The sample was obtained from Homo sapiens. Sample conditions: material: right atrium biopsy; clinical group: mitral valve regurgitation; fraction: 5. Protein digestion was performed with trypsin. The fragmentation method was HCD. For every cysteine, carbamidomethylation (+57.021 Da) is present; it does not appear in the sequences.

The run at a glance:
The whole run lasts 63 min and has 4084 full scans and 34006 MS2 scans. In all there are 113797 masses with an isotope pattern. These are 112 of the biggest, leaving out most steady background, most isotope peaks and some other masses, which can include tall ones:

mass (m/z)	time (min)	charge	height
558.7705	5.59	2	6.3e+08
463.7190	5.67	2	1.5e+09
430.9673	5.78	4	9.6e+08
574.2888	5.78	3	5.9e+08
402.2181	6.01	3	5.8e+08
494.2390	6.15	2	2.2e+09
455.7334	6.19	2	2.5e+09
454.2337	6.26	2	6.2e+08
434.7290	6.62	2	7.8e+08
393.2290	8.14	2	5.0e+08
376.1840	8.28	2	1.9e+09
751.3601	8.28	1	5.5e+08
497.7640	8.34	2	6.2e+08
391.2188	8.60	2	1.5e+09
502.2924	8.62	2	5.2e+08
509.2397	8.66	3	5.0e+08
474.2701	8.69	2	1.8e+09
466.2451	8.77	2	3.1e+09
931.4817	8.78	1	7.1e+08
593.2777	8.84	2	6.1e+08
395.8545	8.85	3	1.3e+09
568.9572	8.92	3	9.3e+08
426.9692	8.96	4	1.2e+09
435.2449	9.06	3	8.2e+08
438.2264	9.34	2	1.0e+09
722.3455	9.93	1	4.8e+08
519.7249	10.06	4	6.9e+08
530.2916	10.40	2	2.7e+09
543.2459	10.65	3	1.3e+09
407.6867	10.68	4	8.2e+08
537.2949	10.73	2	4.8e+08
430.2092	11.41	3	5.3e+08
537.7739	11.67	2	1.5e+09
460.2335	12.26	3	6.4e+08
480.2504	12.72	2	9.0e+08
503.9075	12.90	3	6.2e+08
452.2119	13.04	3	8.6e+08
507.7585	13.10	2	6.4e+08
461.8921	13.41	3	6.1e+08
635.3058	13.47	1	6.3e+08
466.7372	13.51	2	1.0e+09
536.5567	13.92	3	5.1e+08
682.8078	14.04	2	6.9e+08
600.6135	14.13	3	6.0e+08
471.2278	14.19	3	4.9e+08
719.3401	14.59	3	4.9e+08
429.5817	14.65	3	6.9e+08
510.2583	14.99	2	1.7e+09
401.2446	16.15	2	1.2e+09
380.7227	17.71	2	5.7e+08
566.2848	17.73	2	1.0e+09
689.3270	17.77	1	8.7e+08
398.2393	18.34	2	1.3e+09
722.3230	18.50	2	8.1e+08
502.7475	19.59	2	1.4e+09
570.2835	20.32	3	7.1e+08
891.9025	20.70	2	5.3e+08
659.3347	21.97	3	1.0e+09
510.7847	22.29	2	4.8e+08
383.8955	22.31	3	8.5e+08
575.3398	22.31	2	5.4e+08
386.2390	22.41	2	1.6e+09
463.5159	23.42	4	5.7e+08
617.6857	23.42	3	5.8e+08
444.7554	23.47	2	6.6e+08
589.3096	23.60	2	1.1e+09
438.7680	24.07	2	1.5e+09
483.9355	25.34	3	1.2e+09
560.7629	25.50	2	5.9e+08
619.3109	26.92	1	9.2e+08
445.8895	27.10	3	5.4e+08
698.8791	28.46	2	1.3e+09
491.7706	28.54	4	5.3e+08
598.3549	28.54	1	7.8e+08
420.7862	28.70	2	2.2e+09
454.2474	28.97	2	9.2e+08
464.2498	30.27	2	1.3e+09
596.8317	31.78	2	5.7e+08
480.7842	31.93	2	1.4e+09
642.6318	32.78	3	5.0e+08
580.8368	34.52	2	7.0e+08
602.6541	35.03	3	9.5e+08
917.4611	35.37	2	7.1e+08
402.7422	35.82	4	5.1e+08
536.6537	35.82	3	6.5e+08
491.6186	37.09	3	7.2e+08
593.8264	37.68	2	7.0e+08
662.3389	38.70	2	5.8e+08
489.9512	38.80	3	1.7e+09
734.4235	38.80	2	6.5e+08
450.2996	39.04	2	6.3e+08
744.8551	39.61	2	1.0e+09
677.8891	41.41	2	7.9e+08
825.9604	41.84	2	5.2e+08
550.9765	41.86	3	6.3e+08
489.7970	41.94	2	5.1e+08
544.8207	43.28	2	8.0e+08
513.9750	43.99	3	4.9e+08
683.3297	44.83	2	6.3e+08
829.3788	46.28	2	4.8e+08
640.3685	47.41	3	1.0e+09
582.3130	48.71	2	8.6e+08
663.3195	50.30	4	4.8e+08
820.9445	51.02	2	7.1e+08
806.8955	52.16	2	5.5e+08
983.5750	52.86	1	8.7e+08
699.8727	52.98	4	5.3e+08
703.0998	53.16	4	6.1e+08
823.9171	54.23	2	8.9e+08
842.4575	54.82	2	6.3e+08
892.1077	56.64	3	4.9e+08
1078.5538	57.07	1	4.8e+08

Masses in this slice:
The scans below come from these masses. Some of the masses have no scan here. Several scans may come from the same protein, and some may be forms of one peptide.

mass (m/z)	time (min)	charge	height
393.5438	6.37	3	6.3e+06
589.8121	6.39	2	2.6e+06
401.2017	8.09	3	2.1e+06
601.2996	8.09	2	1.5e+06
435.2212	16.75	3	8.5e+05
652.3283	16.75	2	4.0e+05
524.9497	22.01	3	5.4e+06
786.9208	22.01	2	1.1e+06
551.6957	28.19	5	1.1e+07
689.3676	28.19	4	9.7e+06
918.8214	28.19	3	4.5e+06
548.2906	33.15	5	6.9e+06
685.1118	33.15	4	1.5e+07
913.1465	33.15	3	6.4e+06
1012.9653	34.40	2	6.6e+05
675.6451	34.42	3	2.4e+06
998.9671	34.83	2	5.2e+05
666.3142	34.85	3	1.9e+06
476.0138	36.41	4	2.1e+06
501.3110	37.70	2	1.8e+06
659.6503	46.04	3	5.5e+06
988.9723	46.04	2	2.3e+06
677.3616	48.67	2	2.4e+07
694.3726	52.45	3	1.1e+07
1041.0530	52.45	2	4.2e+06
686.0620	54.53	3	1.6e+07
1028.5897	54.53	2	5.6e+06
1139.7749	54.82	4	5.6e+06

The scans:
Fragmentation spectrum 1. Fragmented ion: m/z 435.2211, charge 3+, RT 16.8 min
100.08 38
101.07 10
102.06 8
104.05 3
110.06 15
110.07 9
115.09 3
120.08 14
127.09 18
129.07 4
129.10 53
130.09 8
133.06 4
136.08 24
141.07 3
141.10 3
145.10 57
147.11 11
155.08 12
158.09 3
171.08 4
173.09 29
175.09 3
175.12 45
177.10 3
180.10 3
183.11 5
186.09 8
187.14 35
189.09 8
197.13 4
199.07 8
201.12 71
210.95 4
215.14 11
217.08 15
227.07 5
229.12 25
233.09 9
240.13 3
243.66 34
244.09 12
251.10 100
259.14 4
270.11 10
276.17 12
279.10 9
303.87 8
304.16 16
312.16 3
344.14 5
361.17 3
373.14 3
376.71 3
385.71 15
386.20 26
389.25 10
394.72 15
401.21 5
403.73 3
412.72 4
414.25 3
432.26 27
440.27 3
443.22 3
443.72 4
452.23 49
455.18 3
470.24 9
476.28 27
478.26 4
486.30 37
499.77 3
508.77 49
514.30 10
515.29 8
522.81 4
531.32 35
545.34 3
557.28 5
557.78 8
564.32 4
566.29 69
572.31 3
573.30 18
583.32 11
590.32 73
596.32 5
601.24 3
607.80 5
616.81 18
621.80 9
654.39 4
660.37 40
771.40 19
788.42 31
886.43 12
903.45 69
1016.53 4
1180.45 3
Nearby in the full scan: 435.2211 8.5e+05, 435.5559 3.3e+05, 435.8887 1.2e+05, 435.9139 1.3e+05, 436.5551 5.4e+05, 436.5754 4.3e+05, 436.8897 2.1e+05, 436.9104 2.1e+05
Proposed peptide: ATDLDQEVKER
Posterior probability: 99%
Source protein: Cullin-associated NEDD8-dissociated protein 2 (CAND2, O75155)
Fragment annotation: 201.12 -> int. DL-CO; 566.29 -> y9^2; 903.45 -> y7; 145.10 -> a2; 508.77 -> y8^2; 452.23 -> y7^2; 175.12 -> y1; 660.37 -> y5; 531.32 -> y4; 788.42 -> y6; 173.09 -> b2; 432.26 -> y3; 386.20 -> y6-NH3^2; 229.12 -> int. DL; 771.40 -> y6-NH3; 616.81 -> y10^2; 304.16 -> y2; 385.71 -> y6-H2O^2; 394.72 -> y6^2; 217.08 -> int. TD; 886.43 -> y7-NH3; 155.08 -> b2-H2O; 244.09 -> int. DQ; 101.07 -> immonium Q; 270.11 -> b3-H2O; 514.30 -> y4-NH3; 199.07 -> int. TD-H2O; 102.06 -> immonium E; 189.09 -> int. TD-CO; 557.28 -> y9-H2O^2; 344.14 -> int. DLD; 607.80 -> y10-H2O^2; 443.72 -> y7-NH3^2; 1016.53 -> y8; 373.14 -> int. DQE; 414.25 -> y3-H2O; 158.09 -> y1-NH3; 443.22 -> y7-H2O^2; 499.77 -> y8-H2O^2

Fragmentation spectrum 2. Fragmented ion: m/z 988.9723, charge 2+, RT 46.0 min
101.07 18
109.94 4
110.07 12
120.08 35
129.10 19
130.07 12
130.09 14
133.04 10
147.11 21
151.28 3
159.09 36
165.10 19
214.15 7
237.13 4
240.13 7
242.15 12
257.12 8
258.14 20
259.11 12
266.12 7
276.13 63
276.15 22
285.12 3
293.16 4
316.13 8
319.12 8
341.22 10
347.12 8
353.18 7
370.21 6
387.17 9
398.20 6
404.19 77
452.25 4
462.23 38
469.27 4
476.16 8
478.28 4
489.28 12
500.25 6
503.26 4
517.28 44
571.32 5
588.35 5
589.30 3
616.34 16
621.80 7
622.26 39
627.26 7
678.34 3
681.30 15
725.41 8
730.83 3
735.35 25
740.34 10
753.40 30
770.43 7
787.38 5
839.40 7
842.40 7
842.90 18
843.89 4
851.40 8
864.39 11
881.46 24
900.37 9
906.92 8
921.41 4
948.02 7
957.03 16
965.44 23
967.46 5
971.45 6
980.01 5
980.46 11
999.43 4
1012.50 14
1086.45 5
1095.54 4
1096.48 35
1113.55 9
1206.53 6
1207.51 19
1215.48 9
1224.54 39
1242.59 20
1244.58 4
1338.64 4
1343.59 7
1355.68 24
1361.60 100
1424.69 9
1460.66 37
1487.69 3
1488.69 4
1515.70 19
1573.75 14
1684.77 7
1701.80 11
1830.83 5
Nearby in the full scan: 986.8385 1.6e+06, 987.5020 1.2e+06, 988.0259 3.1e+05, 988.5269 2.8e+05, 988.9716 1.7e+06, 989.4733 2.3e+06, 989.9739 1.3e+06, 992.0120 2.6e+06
Proposed peptide: FQQLVHQMTELCWEK
Posterior probability: 99%
Source protein: Mitochondrial import inner membrane translocase subunit Tim8 A (TIMM8A, O60220)
Fragment annotation: 1361.60 -> y10; 404.19 -> b3; 276.13 -> b2; 517.28 -> b4; 1224.54 -> y9; 622.26 -> y4; 462.23 -> y3; 1460.66 -> y11; 159.09 -> immonium W; 1096.48 -> y8; 120.08 -> immonium F; 753.40 -> b6; 735.35 -> y5; 881.46 -> b7; 1355.68 -> b11; 965.44 -> y7; 276.15 -> y2; 147.11 -> y1; 258.14 -> y2-H2O; 1242.59 -> b10; 129.10 -> y1-H2O; 1515.70 -> b12; 1207.51 -> y9-NH3; 101.07 -> immonium Q; 616.34 -> b5; 681.30 -> y10^2; 1012.50 -> b8; 1573.75 -> y12; 130.09 -> y1-NH3; 110.07 -> immonium H; 259.11 -> b2-NH3; 242.15 -> int. QL; 489.28 -> a4; 864.39 -> y6; 980.46 -> parent-NH3^2; 341.22 -> int. QLV; 133.04 -> immonium C(cam); 1113.55 -> b9; 387.17 -> b3-NH3; 257.12 -> int. QQ; 725.41 -> a6; 476.16 -> int. CWE; 347.12 -> int. CW; 319.12 -> int. CW-CO; 316.13 -> int. WE; 1684.77 -> b13-NH3; 266.12 -> int. HQ; 1343.59 -> y10-H2O; 214.15 -> int. QL-CO; 621.80 -> b10^2; 370.21 -> int. QQL; 500.25 -> b4-NH3; 1206.53 -> y9-H2O; 588.35 -> a5; 787.38 -> y12^2; 1830.83 -> b14; 1095.54 -> b9-H2O; 478.28 -> int. QLVH; 237.13 -> int. VH; 1338.64 -> b11-NH3; 469.27 -> int. QQLV; 678.34 -> b11^2; 730.83 -> y11^2

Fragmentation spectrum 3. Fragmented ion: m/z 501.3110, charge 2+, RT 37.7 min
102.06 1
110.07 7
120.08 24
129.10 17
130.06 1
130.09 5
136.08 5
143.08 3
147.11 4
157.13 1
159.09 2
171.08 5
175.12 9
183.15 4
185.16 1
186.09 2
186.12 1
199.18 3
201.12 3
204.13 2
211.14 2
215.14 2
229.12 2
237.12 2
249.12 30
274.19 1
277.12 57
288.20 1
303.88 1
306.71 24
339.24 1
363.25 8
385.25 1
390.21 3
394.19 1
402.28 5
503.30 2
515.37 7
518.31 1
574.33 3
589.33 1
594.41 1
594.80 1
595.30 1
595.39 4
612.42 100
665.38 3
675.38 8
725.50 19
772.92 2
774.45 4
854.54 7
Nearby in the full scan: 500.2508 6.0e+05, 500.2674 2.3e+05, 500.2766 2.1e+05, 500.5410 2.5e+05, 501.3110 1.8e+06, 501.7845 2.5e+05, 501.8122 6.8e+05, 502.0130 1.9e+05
Proposed peptide: FEIPIKVR
Posterior probability: 95%
Source protein: Long-chain-fatty-acid--CoA ligase 4 (ACSL4, O60488)
Fragment annotation: 612.42 -> y5; 277.12 -> b2; 249.12 -> a2; 120.08 -> immonium F; 306.71 -> y5^2; 725.50 -> y6; 175.12 -> y1; 363.25 -> y6^2; 854.54 -> y7; 515.37 -> y4; 402.28 -> y3; 595.39 -> y5-NH3; 183.15 -> int. IP-CO; 211.14 -> int. IP; 102.06 -> immonium E; 274.19 -> y2; 385.25 -> y3-NH3; 339.24 -> int. PIK

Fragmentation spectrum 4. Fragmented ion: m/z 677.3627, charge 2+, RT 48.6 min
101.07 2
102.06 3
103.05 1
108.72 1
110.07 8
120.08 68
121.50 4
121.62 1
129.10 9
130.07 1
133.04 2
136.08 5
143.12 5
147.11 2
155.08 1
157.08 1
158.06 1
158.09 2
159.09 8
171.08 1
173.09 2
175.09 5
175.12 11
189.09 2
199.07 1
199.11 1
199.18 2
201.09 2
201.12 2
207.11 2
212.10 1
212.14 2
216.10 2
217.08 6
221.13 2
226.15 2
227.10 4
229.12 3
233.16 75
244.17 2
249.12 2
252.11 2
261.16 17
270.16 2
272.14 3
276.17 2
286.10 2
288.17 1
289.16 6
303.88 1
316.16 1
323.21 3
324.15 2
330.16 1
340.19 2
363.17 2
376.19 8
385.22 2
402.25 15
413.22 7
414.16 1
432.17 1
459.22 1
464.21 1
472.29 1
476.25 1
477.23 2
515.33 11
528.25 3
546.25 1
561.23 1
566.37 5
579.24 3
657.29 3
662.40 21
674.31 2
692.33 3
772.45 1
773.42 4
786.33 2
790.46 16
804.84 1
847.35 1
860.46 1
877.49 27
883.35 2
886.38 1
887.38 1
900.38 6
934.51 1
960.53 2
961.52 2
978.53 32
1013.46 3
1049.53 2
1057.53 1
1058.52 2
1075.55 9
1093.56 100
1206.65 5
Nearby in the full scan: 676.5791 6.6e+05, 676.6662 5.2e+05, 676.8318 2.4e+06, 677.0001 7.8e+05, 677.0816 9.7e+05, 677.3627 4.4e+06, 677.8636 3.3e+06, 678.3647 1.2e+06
Proposed peptide: FIDTSQFILNR
Posterior probability: 99%
Source protein: Mitochondrial import inner membrane translocase subunit Tim8 A (TIMM8A, O60220)
Fragment annotation: 1093.56 -> y9; 233.16 -> a2; 120.08 -> immonium F; 978.53 -> y8; 877.49 -> y7; 662.40 -> y5; 261.16 -> b2; 790.46 -> y6; 402.25 -> y3; 515.33 -> y4; 175.12 -> y1; 1075.55 -> y9-H2O; 376.19 -> b3; 289.16 -> y2; 217.08 -> int. DT; 1206.65 -> y10; 773.42 -> y6-NH3; 692.33 -> b6; 272.14 -> y2-NH3; 229.12 -> int. ID; 189.09 -> int. TS; 216.10 -> int. SQ; 477.23 -> b4; 385.22 -> y3-NH3; 201.12 -> int. ID-CO; 960.53 -> y8-H2O; 363.17 -> int. SQF; 961.52 -> y8-NH3; 674.31 -> b6-H2O; 158.09 -> y1-NH3; 101.07 -> immonium Q; 330.16 -> int. IDT; 171.08 -> int. TS-H2O; 432.17 -> int. DTSQ; 860.46 -> y7-NH3; 476.25 -> int. SQFI; 464.21 -> int. TSQF; 199.07 -> int. DT-H2O; 459.22 -> b4-H2O; 546.25 -> b5-H2O

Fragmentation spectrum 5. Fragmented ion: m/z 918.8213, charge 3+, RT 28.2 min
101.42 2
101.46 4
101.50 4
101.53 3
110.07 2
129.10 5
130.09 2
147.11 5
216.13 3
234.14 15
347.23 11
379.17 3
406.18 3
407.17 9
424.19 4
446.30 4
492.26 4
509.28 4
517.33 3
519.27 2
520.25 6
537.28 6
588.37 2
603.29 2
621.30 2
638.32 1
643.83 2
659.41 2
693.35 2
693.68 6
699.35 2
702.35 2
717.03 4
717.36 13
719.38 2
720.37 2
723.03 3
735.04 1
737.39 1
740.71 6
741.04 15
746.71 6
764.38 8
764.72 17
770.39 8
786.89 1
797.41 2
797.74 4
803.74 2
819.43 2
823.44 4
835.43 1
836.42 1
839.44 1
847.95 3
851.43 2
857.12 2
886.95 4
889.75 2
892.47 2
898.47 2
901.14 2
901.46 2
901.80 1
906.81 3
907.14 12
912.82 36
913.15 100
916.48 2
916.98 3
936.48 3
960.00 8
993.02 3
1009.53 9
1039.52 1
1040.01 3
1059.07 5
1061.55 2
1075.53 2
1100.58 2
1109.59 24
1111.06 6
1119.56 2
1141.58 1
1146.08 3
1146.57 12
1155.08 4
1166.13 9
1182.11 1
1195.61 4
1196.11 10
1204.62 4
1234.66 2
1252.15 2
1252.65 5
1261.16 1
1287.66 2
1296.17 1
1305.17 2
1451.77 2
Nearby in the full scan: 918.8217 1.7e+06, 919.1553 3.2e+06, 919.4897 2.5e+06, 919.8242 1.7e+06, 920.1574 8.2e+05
Proposed peptide: QGTHITVVSHSRPVGHCLEAAAVLSK
Posterior probability: 99%
Source protein: Pyruvate dehydrogenase E1 component subunit beta, mitochondrial (PDHB, P11177)
Fragment annotation: 913.15 -> parent-NH3^3; 912.82 -> parent-H2O^3; 1109.59 -> y21^2; 234.14 -> y2; 1146.57 -> b22-NH3^2; 347.23 -> y3; 1196.11 -> b23-NH3^2; 1009.53 -> y19^2; 407.17 -> b4-NH3; 1166.13 -> y22^2; 960.00 -> y18^2; 520.25 -> b5-NH3; 537.28 -> b5; 147.11 -> y1; 1059.07 -> y20^2; 129.10 -> y1-H2O; 1252.65 -> b24-NH3^2; 1155.08 -> b22^2; 823.44 -> y23^3; 509.28 -> a5; 424.19 -> b4; 446.30 -> y4; 1195.61 -> b23-H2O^2; 1204.62 -> b23^2; 1146.08 -> b22-H2O^2; 216.13 -> y2-H2O; 517.33 -> y5; 847.95 -> y16^2; 1040.01 -> b19-NH3^2; 406.18 -> b4-H2O; 916.98 -> y17^2 isotope; 110.07 -> immonium H; 1234.66 -> y23^2; 819.43 -> b8-NH3; 1075.53 -> b20-NH3^2; 519.27 -> b5-H2O; 130.09 -> y1-NH3; 1100.58 -> y21-H2O^2; 621.30 -> b6-NH3; 916.48 -> y17^2; 720.37 -> b7-NH3; 1119.56 -> b21^2; 659.41 -> y7; 1305.17 -> y25-NH3^2; 1061.55 -> y10; 857.12 -> y24^3; 719.38 -> b7-H2O; 588.37 -> y6; 643.83 -> b12-NH3^2; 1451.77 -> y14; 1252.15 -> b24-H2O^2; 839.44 -> y16-NH3^2; 1296.17 -> b25-NH3^2; 1261.16 -> b24^2; 638.32 -> b6; 737.39 -> b7; 1039.52 -> b19-H2O^2

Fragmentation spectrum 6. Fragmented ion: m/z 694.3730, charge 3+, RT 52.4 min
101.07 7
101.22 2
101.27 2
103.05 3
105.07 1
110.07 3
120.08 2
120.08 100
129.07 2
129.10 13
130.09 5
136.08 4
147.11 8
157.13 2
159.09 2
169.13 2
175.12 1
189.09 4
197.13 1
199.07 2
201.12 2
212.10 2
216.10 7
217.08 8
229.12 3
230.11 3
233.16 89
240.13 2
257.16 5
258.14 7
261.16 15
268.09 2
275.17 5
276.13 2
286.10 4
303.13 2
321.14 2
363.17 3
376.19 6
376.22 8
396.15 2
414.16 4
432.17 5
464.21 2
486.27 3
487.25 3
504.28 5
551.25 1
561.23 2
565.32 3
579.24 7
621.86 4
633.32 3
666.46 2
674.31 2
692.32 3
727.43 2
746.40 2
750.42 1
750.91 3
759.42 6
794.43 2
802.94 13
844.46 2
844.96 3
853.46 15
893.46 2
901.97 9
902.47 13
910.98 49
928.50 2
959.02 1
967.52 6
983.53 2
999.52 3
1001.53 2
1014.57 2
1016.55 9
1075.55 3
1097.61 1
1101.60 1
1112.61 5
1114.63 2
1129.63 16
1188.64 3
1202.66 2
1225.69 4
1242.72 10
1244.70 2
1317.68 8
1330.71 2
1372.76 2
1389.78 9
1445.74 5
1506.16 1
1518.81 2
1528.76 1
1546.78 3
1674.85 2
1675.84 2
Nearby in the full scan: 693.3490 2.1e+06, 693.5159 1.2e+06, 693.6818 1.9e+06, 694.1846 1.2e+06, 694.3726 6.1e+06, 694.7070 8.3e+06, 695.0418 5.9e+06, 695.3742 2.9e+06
Against scan 4, the neutral mass is about 727.39 Da heavier. The peaks in common include that scan's b2, b3 and b6. Moved by the same mass: that scan's y2 to 1016.55 (y8 here), y3 to 1129.63 (y9 here), y4 to 1242.72 (y10 here), y5 to 1389.78 (y11 here).
Proposed peptide: FIDTSQFILNRLEQTQK
Posterior probability: 99%
Source protein: Mitochondrial import inner membrane translocase subunit Tim8 A (TIMM8A, O60220)
Fragment annotation: 120.08 -> immonium F; 233.16 -> a2; 910.98 -> y15^2; 1129.63 -> y9; 261.16 -> b2; 902.47 -> y15-NH3^2; 802.94 -> y13^2; 129.10 -> y1-H2O; 1242.72 -> y10; 1389.78 -> y11; 901.97 -> y15-H2O^2; 1016.55 -> y8; 376.22 -> y3; 147.11 -> y1; 217.08 -> int. DT; 258.14 -> y2-NH3; 101.07 -> immonium Q; 216.10 -> int. SQ; 376.19 -> b3; 967.52 -> y16^2; 759.42 -> y12^2; 275.17 -> y2; 130.09 -> y1-NH3; 1112.61 -> y9-NH3; 504.28 -> y4; 432.17 -> int. DTSQ; 257.16 -> y2-H2O; 189.09 -> int. TS; 621.86 -> y10^2; 1225.69 -> y10-NH3; 999.52 -> y8-NH3; 750.91 -> y12-NH3^2; 633.32 -> y5; 844.96 -> y14-NH3^2; 230.11 -> int. QT; 692.32 -> b6; 363.17 -> int. SQF; 565.32 -> y9^2; 487.25 -> y4-NH3; 229.12 -> int. ID; 486.27 -> y4-H2O; 1372.76 -> y11-NH3; 199.07 -> int. DT-H2O; 794.43 -> y13-NH3^2; 746.40 -> y6; 212.10 -> int. QT-H2O; 464.21 -> int. TSQF; 201.12 -> int. ID-CO; 276.13 -> int. QF; 674.31 -> b6-H2O; 750.42 -> y12-H2O^2

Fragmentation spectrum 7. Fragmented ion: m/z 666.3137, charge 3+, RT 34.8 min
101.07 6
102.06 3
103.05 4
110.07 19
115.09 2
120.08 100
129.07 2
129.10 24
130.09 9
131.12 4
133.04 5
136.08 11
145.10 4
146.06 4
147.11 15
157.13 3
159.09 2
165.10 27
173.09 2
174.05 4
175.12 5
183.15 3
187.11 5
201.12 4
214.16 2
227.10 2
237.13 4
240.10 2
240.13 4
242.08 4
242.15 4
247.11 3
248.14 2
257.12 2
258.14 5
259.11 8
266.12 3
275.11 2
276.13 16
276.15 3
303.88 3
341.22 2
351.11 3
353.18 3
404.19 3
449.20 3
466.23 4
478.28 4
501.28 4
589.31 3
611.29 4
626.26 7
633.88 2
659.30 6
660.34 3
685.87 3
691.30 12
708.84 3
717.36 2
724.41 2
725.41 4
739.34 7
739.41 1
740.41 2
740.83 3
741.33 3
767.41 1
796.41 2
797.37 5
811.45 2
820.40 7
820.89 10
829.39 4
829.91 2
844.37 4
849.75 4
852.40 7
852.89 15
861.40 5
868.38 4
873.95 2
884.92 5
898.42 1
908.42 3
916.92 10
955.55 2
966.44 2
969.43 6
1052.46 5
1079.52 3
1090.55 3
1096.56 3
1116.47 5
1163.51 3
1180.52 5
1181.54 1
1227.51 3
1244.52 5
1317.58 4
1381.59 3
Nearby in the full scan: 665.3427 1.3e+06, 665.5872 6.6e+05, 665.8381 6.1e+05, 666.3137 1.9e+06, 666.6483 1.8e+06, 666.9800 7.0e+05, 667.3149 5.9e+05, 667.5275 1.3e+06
Relative to scan 2, the neutral mass is about 19.99 Da heavier. Shared peaks include scan 2's b2, b3, y1 and y2. Moved by the same mass, divided by the ion's charge: that scan's y8 to 1116.47, y9 to 1244.52, y10 to 1381.59, y10^2 to 691.30, y11^2 to 740.83.
Proposed peptide: FQQLVHQM(ox)TELCW(kyn)EK
Posterior probability: 90%
Source protein: Mitochondrial import inner membrane translocase subunit Tim8 A (TIMM8A, O60220)
Fragment annotation: 120.08 -> immonium F; 129.10 -> y1-H2O; 110.07 -> immonium H; 276.13 -> b2; 147.11 -> y1; 691.30 -> y10^2; 130.09 -> y1-NH3; 259.11 -> b2-NH3; 626.26 -> y4; 739.34 -> y5; 101.07 -> immonium Q; 969.43 -> y7; 659.30 -> y10-CH4SO^2; 1052.46 -> y8-CH4SO; 797.37 -> y12^2; 1116.47 -> y8; 258.14 -> y2-H2O; 133.04 -> immonium C(cam); 1180.52 -> y9-CH4SO; 1244.52 -> y9; 478.28 -> int. QLVH; 868.38 -> y6; 466.23 -> y3; 237.13 -> int. VH; 242.15 -> int. QL; 1317.58 -> y10-CH4SO; 1381.59 -> y10; 741.33 -> y11^2 isotope; 449.20 -> y3-NH3; 351.11 -> int. CW(kyn); 276.15 -> y2; 740.83 -> y11^2; 102.06 -> immonium E; 404.19 -> b3; 266.12 -> int. HQ; 1227.51 -> y9-NH3; 159.09 -> immonium W; 341.22 -> int. QLV; 214.16 -> int. QL-CO; 248.14 -> a2; 257.12 -> int. QQ

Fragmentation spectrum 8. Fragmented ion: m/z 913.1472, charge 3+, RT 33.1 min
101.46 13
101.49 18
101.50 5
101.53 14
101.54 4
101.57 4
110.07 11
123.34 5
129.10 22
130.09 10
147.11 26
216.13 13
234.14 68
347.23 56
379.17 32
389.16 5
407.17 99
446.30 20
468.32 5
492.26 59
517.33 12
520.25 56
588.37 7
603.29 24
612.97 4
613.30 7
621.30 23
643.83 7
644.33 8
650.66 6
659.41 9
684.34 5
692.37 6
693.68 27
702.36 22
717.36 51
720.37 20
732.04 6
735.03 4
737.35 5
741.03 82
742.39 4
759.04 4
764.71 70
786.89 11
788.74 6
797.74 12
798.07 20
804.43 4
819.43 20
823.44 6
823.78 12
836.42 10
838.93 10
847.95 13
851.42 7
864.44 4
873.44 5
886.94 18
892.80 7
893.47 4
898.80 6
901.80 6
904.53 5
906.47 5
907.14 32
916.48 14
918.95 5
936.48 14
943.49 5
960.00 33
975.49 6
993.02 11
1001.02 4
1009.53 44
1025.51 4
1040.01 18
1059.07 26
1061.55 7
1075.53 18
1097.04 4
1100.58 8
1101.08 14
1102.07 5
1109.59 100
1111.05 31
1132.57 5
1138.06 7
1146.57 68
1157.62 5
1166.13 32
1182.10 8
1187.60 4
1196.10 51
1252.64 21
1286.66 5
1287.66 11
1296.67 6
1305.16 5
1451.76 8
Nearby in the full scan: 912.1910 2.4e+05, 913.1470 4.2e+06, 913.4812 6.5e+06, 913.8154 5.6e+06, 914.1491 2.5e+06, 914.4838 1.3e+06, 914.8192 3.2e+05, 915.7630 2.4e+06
Relative to scan 5, this peptide measures about 17.02 Da lighter. Recurring here: scan 5's y16^2, y17^2, y18^2, y19^2, y20^2, y21^2, y22^2 and y23^3. Shifted by that mass, divided by the ion's charge: scan 5's b4 to 407.17, b5 to 520.25, b6 to 621.30, b7 to 720.37, b21^2 to 1111.05.
Proposed peptide: (pyro)-QGTHITVVSHSRPVGHCLEAAAVLSK
Posterior probability: 99%
Source protein: Pyruvate dehydrogenase E1 component subunit beta, mitochondrial (PDHB, P11177)
Fragment annotation: 1109.59 -> y21^2; 407.17 -> b4; 1146.57 -> b22^2; 234.14 -> y2; 492.26 -> a5; 520.25 -> b5; 347.23 -> y3; 1196.10 -> b23^2; 1009.53 -> y19^2; 960.00 -> y18^2; 379.17 -> a4; 907.14 -> parent-H2O^3; 1166.13 -> y22^2; 1111.05 -> b21^2; 1059.07 -> y20^2; 147.11 -> y1; 603.29 -> b6-H2O; 621.30 -> b6; 129.10 -> y1-H2O; 702.36 -> b7-H2O; 1252.64 -> b24^2; 819.43 -> b8; 446.30 -> y4; 720.37 -> b7; 1040.01 -> b19^2; 1075.53 -> b20^2; 916.48 -> y17^2; 1101.08 -> y21-NH3^2; 847.95 -> y16^2; 216.13 -> y2-H2O; 517.33 -> y5; 823.78 -> y23^3 isotope; 1287.66 -> b25-NH3^2; 110.07 -> immonium H; 838.93 -> b16^2; 130.09 -> y1-NH3; 659.41 -> y7; 1100.58 -> y21-H2O^2; 644.33 -> b12^2 isotope; 1451.76 -> y14; 643.83 -> b12^2; 588.37 -> y6; 1138.06 -> b22-NH3^2; 823.44 -> y23^3; 975.49 -> b18^2; 692.37 -> a7; 906.47 -> b9; 389.16 -> b4-H2O; 918.95 -> b17^2; 1157.62 -> y22-NH3^2; 1286.66 -> b12; 804.43 -> y15^2; 1001.02 -> y19-NH3^2; 1187.60 -> b23-NH3^2; 1025.51 -> b10-H2O

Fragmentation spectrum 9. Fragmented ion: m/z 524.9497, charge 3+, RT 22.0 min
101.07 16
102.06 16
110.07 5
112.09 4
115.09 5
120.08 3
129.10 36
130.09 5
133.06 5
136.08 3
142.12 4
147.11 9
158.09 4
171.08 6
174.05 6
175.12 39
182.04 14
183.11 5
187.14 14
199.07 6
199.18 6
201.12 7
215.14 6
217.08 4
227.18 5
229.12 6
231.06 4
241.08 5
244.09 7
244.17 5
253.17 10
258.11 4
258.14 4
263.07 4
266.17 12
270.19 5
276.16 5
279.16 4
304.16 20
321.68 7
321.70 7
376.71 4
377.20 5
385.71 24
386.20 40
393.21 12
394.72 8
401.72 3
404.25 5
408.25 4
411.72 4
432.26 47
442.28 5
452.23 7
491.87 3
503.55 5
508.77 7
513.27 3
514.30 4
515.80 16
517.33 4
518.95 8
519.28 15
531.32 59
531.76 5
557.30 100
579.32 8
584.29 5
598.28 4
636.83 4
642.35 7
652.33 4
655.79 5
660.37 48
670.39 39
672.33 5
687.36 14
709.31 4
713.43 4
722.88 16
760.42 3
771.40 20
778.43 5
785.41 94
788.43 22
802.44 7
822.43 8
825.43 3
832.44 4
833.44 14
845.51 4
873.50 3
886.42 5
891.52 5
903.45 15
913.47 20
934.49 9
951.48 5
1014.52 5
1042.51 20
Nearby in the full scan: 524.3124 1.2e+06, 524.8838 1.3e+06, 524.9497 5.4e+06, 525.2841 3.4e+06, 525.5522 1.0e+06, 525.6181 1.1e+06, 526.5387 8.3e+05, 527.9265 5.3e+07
Compared with scan 1, this peptide measures about 269.19 Da heavier. The peaks in common include that scan's y3, y4, y5, y6, y6^2, y7, y7^2 and y8^2. Shifted by that mass: that scan's b2 to 442.28 (b4 here).
Proposed peptide: LRATDLDQEVKER
Posterior probability: 99%
Source protein: Cullin-associated NEDD8-dissociated protein 2 (CAND2, O75155)
Fragment annotation: 557.30 -> b5; 785.41 -> b7; 531.32 -> y4; 660.37 -> y5; 432.26 -> y3; 386.20 -> y6-NH3^2; 670.39 -> b6; 175.12 -> y1; 385.71 -> y6-H2O^2; 788.43 -> y6; 913.47 -> b8; 771.40 -> y6-NH3; 1042.51 -> b9; 304.16 -> y2; 102.06 -> immonium E; 101.07 -> immonium Q; 519.28 -> parent-NH3^3; 903.45 -> y7; 393.21 -> b7^2; 266.17 -> y4^2; 253.17 -> b2-NH3; 518.95 -> parent-H2O^3; 394.72 -> y6^2; 642.35 -> y5-H2O; 321.68 -> y5-H2O^2; 508.77 -> y8^2; 201.12 -> int. DL-CO; 452.23 -> y7^2; 244.09 -> int. DQ; 229.12 -> int. DL; 199.07 -> int. TD-H2O; 1014.52 -> a9; 442.28 -> b4; 270.19 -> b2; 886.42 -> y7-NH3; 158.09 -> y1-NH3; 112.09 -> immonium R-NH3; 652.33 -> y11^2; 258.11 -> int. QE; 217.08 -> int. TD; 514.30 -> y4-NH3; 258.14 -> int. KE; 279.16 -> b5^2

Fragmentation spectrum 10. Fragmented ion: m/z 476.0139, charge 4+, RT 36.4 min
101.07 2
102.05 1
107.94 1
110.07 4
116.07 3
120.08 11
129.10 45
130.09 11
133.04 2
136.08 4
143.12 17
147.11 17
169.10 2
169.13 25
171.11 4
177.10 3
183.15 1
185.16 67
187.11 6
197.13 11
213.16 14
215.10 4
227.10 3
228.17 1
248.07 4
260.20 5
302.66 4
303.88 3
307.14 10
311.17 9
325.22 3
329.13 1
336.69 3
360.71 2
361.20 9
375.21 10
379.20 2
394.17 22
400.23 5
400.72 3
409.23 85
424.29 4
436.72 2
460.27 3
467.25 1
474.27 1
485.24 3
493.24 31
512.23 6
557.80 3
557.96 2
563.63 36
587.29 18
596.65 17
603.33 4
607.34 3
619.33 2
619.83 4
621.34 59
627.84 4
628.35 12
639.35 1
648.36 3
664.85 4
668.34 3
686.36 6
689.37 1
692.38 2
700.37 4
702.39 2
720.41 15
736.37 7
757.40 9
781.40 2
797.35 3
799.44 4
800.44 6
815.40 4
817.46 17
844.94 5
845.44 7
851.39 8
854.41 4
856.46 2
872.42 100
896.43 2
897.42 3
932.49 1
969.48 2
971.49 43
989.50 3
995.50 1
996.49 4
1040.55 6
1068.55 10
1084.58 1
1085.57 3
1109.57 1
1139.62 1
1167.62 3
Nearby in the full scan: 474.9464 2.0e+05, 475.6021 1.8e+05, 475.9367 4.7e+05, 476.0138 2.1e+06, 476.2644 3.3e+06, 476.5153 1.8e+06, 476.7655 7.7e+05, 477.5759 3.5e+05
Proposed peptide: IVGFRPELGDPVKVSCK
Posterior probability: 99%
Source protein: Protein ATP1B4 (ATP1B4, Q9UN42)
Fragment annotation: 409.23 -> y7^2; 185.16 -> a2; 621.34 -> y5; 129.10 -> y1-H2O; 971.49 -> y9-H2O; 563.63 -> y15^3; 493.24 -> y4; 169.13 -> int. PV-CO; 394.17 -> y3; 143.12 -> int. LG-CO; 817.46 -> y7; 596.65 -> y16^3; 147.11 -> y1; 720.41 -> y6; 213.16 -> b2; 120.08 -> immonium F; 130.09 -> y1-NH3; 197.13 -> int. PV; 307.14 -> y2; 311.17 -> y5^2; 361.20 -> int. GFR; 845.44 -> y15^2 isotope; 512.23 -> int. PELGD; 800.44 -> y7-NH3; 187.11 -> int. VS; 844.94 -> y15^2; 400.23 -> b7^2; 603.33 -> y5-H2O; 171.11 -> int. LG; 248.07 -> int. SC; 799.44 -> b7; 664.85 -> y12^2; 302.66 -> y5-NH3^2; 424.29 -> int. PVKV; 400.72 -> y7-NH3^2; 227.10 -> int. PE; 460.27 -> int. VGFR; 325.22 -> int. PVK; 1085.57 -> y10-NH3; 989.50 -> y9; 702.39 -> y6-H2O; 360.71 -> y6^2; 133.04 -> immonium C(cam); 169.10 -> int. VS-H2O; 932.49 -> y8; 228.17 -> int. VK; 1084.58 -> b10; 102.05 -> immonium E

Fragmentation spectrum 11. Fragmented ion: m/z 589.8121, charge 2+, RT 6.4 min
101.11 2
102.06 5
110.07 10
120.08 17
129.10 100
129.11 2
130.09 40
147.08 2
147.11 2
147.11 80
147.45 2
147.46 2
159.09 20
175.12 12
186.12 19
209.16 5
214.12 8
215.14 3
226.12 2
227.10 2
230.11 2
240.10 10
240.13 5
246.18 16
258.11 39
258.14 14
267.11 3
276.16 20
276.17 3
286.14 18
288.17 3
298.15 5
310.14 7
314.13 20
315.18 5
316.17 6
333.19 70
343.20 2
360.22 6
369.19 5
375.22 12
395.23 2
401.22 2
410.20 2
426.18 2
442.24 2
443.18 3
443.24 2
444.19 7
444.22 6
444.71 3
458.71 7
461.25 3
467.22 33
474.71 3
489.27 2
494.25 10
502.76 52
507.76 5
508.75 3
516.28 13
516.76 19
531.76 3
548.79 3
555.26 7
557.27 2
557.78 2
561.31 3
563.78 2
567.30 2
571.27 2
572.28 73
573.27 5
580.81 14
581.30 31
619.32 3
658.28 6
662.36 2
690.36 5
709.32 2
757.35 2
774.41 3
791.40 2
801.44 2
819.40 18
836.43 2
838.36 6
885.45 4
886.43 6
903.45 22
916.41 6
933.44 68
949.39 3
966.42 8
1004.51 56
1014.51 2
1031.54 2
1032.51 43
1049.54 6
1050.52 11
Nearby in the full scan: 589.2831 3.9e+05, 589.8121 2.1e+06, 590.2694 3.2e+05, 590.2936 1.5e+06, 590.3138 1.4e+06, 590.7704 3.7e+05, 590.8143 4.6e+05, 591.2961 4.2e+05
Proposed peptide: FKEREENVK
Posterior probability: 99%
Source protein: Cullin-associated NEDD8-dissociated protein 2 (CAND2, O75155) (or a close relative)
Fragment annotation: 129.10 -> y1-H2O; 147.11 -> y1; 933.44 -> b7; 1004.51 -> a8; 1032.51 -> b8; 130.09 -> y1-NH3; 467.22 -> b7^2; 581.30 -> parent-NH3^2; 903.45 -> y7; 516.76 -> b8^2; 819.40 -> b6; 120.08 -> immonium F; 246.18 -> y2; 580.81 -> parent-H2O^2; 516.28 -> y8^2; 458.71 -> b7-NH3^2; 360.22 -> y3; 886.43 -> y7-NH3; 916.41 -> b7-NH3; 690.36 -> b5; 102.06 -> immonium E; 885.45 -> y7-H2O; 276.17 -> b2; 774.41 -> y6; 561.31 -> b4; 489.27 -> y4; 343.20 -> y3-NH3; 410.20 -> b6^2; 1031.54 -> y8; 791.40 -> a6; 662.36 -> a5; 101.11 -> immonium K

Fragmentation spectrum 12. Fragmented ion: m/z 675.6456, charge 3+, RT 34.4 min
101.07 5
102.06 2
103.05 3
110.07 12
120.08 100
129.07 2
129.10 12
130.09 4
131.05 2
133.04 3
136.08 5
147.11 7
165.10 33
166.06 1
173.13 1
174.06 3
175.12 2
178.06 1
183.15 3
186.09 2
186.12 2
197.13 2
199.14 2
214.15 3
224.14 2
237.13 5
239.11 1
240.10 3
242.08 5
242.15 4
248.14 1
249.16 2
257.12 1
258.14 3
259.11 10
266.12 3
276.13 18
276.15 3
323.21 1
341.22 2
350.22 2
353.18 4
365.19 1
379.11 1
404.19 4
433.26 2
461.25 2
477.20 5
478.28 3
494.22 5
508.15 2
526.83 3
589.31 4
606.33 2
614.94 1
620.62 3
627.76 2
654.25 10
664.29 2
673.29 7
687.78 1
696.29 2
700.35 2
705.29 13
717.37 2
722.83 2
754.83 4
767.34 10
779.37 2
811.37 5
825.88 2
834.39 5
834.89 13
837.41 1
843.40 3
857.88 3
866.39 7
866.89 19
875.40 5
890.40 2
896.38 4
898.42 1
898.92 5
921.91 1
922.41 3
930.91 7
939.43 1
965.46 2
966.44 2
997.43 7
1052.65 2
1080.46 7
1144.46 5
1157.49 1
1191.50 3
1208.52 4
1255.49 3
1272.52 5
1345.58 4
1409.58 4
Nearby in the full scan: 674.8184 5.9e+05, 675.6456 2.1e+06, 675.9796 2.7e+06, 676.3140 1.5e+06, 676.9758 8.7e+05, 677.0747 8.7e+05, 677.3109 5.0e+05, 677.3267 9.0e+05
Against scan 7, this peptide measures about 28.00 Da heavier. Recurring here: that scan's b2, b3, y1 and y2. Shifted by that mass: that scan's y3 to 494.22, y4 to 654.25, y5 to 767.34, y6 to 896.38, y7 to 997.43.
Proposed peptide: FQQLVHQM(ox)TELCW(diox)EK
Posterior probability: 90%
Source protein: Mitochondrial import inner membrane translocase subunit Tim8 A (TIMM8A, O60220)
Fragment annotation: 120.08 -> immonium F; 276.13 -> b2; 705.29 -> y10^2; 129.10 -> y1-H2O; 110.07 -> immonium H; 654.25 -> y4; 259.11 -> b2-NH3; 767.34 -> y5; 147.11 -> y1; 673.29 -> y10-CH4SO^2; 1080.46 -> y8-CH4SO; 997.43 -> y7; 477.20 -> y3-NH3; 1272.52 -> y9; 811.37 -> y12^2; 494.22 -> y3; 237.13 -> int. VH; 1144.46 -> y8; 101.07 -> immonium Q; 896.38 -> y6; 754.83 -> y11^2; 1208.52 -> y9-CH4SO; 1345.58 -> y10-CH4SO; 404.19 -> b3; 130.09 -> y1-NH3; 1409.58 -> y10; 242.15 -> int. QL; 266.12 -> int. HQ; 258.14 -> y2-H2O; 214.15 -> int. QL-CO; 276.15 -> y2; 1255.49 -> y9-NH3; 478.28 -> int. QLVH; 133.04 -> immonium C(cam); 102.06 -> immonium E; 779.37 -> y12-CH4SO^2; 341.22 -> int. QLV; 696.29 -> y10-H2O^2; 722.83 -> y11-CH4SO^2; 627.76 -> y9-H2O^2; 508.15 -> int. CW(diox)E; 350.22 -> int. LVH; 257.12 -> int. QQ; 379.11 -> int. CW(diox); 939.43 -> y14^2; 365.19 -> int. VHQ; 248.14 -> a2

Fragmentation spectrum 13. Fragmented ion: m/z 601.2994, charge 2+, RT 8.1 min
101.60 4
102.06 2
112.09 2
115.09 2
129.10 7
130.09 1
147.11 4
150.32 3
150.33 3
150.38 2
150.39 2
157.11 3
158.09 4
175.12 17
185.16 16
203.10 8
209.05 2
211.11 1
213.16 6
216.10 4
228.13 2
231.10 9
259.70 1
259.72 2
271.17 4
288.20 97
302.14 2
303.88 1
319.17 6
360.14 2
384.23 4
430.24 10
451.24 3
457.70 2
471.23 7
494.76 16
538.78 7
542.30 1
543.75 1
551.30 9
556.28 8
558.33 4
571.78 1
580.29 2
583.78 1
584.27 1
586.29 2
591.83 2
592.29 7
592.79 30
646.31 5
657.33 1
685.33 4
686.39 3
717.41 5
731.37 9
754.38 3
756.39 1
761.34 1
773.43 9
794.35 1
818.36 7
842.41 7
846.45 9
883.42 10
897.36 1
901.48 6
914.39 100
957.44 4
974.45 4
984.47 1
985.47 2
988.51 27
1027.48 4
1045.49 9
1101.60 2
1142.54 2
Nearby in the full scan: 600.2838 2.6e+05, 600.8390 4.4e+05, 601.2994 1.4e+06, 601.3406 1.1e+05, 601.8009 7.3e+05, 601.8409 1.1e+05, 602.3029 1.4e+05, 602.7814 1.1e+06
Proposed peptide: VQRGDENDIR
Posterior probability: 99%
Source protein: Protein ATP1B4 (ATP1B4, Q9UN42)
Fragment annotation: 914.39 -> b8; 288.20 -> y2; 592.79 -> parent-NH3^2; 175.12 -> y1; 556.28 -> b5; 592.29 -> parent-H2O^2; 818.36 -> y7; 646.31 -> y5; 1027.48 -> b9; 957.44 -> y8-NH3; 685.33 -> b6; 271.17 -> y2-NH3; 158.09 -> y1-NH3; 384.23 -> b3; 157.11 -> y1-H2O; 228.13 -> b2; 112.09 -> immonium R-NH3; 457.70 -> b8^2; 102.06 -> immonium E; 897.36 -> b8-NH3; 761.34 -> y6; 657.33 -> a6; 211.11 -> b2-NH3

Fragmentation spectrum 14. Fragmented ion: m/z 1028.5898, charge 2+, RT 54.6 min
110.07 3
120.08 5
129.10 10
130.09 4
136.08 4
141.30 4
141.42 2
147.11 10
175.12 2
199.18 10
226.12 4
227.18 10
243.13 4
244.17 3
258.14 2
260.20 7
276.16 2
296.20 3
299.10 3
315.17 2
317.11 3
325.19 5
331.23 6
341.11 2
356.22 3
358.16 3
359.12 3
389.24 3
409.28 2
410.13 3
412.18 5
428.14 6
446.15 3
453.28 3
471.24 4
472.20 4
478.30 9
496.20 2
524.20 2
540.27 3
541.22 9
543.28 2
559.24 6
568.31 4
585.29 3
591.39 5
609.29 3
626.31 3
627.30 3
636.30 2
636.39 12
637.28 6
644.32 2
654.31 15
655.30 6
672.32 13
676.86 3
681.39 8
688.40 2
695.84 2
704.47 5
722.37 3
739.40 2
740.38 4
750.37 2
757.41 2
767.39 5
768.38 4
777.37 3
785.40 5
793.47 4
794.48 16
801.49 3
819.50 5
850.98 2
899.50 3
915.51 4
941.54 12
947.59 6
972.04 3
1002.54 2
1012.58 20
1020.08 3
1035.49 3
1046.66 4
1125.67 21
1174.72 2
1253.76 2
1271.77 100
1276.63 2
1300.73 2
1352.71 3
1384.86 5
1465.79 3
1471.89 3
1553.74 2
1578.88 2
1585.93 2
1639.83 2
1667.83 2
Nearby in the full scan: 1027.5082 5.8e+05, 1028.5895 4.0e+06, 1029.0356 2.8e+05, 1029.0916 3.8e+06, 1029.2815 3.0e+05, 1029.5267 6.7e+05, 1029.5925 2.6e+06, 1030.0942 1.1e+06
Proposed peptide: ILEDNSIPQVKDIIFAIK
Posterior probability: 99%
Source protein: Pyruvate dehydrogenase E1 component subunit beta, mitochondrial (PDHB, P11177)
Fragment annotation: 1271.77 -> y11; 654.31 -> b6-H2O; 672.32 -> b6; 636.39 -> y11^2; 199.18 -> a2; 147.11 -> y1; 227.18 -> b2; 129.10 -> y1-H2O; 478.30 -> y4; 681.39 -> int. PQVKDI; 260.20 -> y2; 947.59 -> y8; 655.30 -> b6-NH3; 331.23 -> y3; 767.39 -> b7-H2O; 819.50 -> y7; 1384.86 -> y12; 704.47 -> y6; 325.19 -> int. PQV; 785.40 -> b7; 120.08 -> immonium F; 591.39 -> y5; 768.38 -> b7-NH3; 1046.66 -> y9; 471.24 -> b4; 472.20 -> int. LEDN; 130.09 -> y1-NH3; 226.12 -> int. PQ; 243.13 -> int. LE; 793.47 -> y14^2; 568.31 -> int. PQVKD; 915.51 -> y16^2; 1471.89 -> y13; 446.15 -> int. EDNS; 356.22 -> b3; 299.10 -> int. DNS-H2O; 1352.71 -> b12; 585.29 -> b5; 676.86 -> b12^2; 453.28 -> int. PQVK; 358.16 -> int. LED; 972.04 -> y17^2; 801.49 -> y7-H2O; 359.12 -> int. EDN; 1465.79 -> b13; 317.11 -> int. DNS; 315.17 -> int. NSI; 757.41 -> a7; 1578.88 -> b14; 644.32 -> a6; 850.98 -> y15^2; 1253.76 -> y11-H2O; 1174.72 -> y10; 341.11 -> int. EDN-H2O; 1585.93 -> y14

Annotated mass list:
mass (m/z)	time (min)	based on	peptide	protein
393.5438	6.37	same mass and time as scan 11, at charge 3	FKEREENVK	CAND2 (or a close relative)
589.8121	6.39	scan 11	FKEREENVK	CAND2 (or a close relative)
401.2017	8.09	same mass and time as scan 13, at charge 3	VQRGDENDIR	ATP1B4
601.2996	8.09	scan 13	VQRGDENDIR	ATP1B4
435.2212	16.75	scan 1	ATDLDQEVKER	CAND2
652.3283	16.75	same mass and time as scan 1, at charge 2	ATDLDQEVKER	CAND2
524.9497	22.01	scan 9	LRATDLDQEVKER	CAND2
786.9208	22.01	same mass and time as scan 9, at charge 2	LRATDLDQEVKER	CAND2
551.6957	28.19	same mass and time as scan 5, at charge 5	QGTHITVVSHSRPVGHCLEAAAVLSK	PDHB
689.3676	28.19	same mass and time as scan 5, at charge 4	QGTHITVVSHSRPVGHCLEAAAVLSK	PDHB
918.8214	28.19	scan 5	QGTHITVVSHSRPVGHCLEAAAVLSK	PDHB
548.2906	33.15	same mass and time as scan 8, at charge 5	(pyro)-QGTHITVVSHSRPVGHCLEAAAVLSK	PDHB
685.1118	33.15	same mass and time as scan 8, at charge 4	(pyro)-QGTHITVVSHSRPVGHCLEAAAVLSK	PDHB
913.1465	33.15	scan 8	(pyro)-QGTHITVVSHSRPVGHCLEAAAVLSK	PDHB
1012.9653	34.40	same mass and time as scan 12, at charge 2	FQQLVHQM(ox)TELCW(diox)EK	TIMM8A
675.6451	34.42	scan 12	FQQLVHQM(ox)TELCW(diox)EK	TIMM8A
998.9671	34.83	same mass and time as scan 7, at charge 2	FQQLVHQM(ox)TELCW(kyn)EK	TIMM8A
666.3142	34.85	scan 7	FQQLVHQM(ox)TELCW(kyn)EK	TIMM8A
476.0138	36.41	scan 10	IVGFRPELGDPVKVSCK	ATP1B4
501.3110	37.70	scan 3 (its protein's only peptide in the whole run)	FEIPIKVR	ACSL4 (rests on one peptide)
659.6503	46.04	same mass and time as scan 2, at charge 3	FQQLVHQMTELCWEK	TIMM8A
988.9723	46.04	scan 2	FQQLVHQMTELCWEK	TIMM8A
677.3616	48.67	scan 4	FIDTSQFILNR	TIMM8A
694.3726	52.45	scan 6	FIDTSQFILNRLEQTQK	TIMM8A
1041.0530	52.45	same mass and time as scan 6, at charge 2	FIDTSQFILNRLEQTQK	TIMM8A
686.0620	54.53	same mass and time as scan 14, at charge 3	ILEDNSIPQVKDIIFAIK	PDHB
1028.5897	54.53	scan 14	ILEDNSIPQVKDIIFAIK	PDHB
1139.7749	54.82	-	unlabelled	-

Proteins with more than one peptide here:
- Scans 1, 9 and 11: 3 peptides of Cullin-associated NEDD8-dissociated protein 2 (CAND2, O75155). These scans cover residues 385-393 and 578-590 of its 1236 residues. 1 of the peptides could also come from a close relative.
- Scans 2, 4, 6, 7 and 12: 3 peptides of Mitochondrial import inner membrane translocase subunit Tim8 A (TIMM8A, O60220). These scans cover residues 32-46 and 70-86 of its 97 residues.
- Scans 5, 8 and 14: 2 peptides of Pyruvate dehydrogenase E1 component subunit beta, mitochondrial (PDHB, P11177). These scans cover residues 233-258 and 337-354 of its 359 residues.
- Scans 10 and 13: 2 peptides of Protein ATP1B4 (ATP1B4, Q9UN42). These scans cover residues 254-280 of its 357 residues.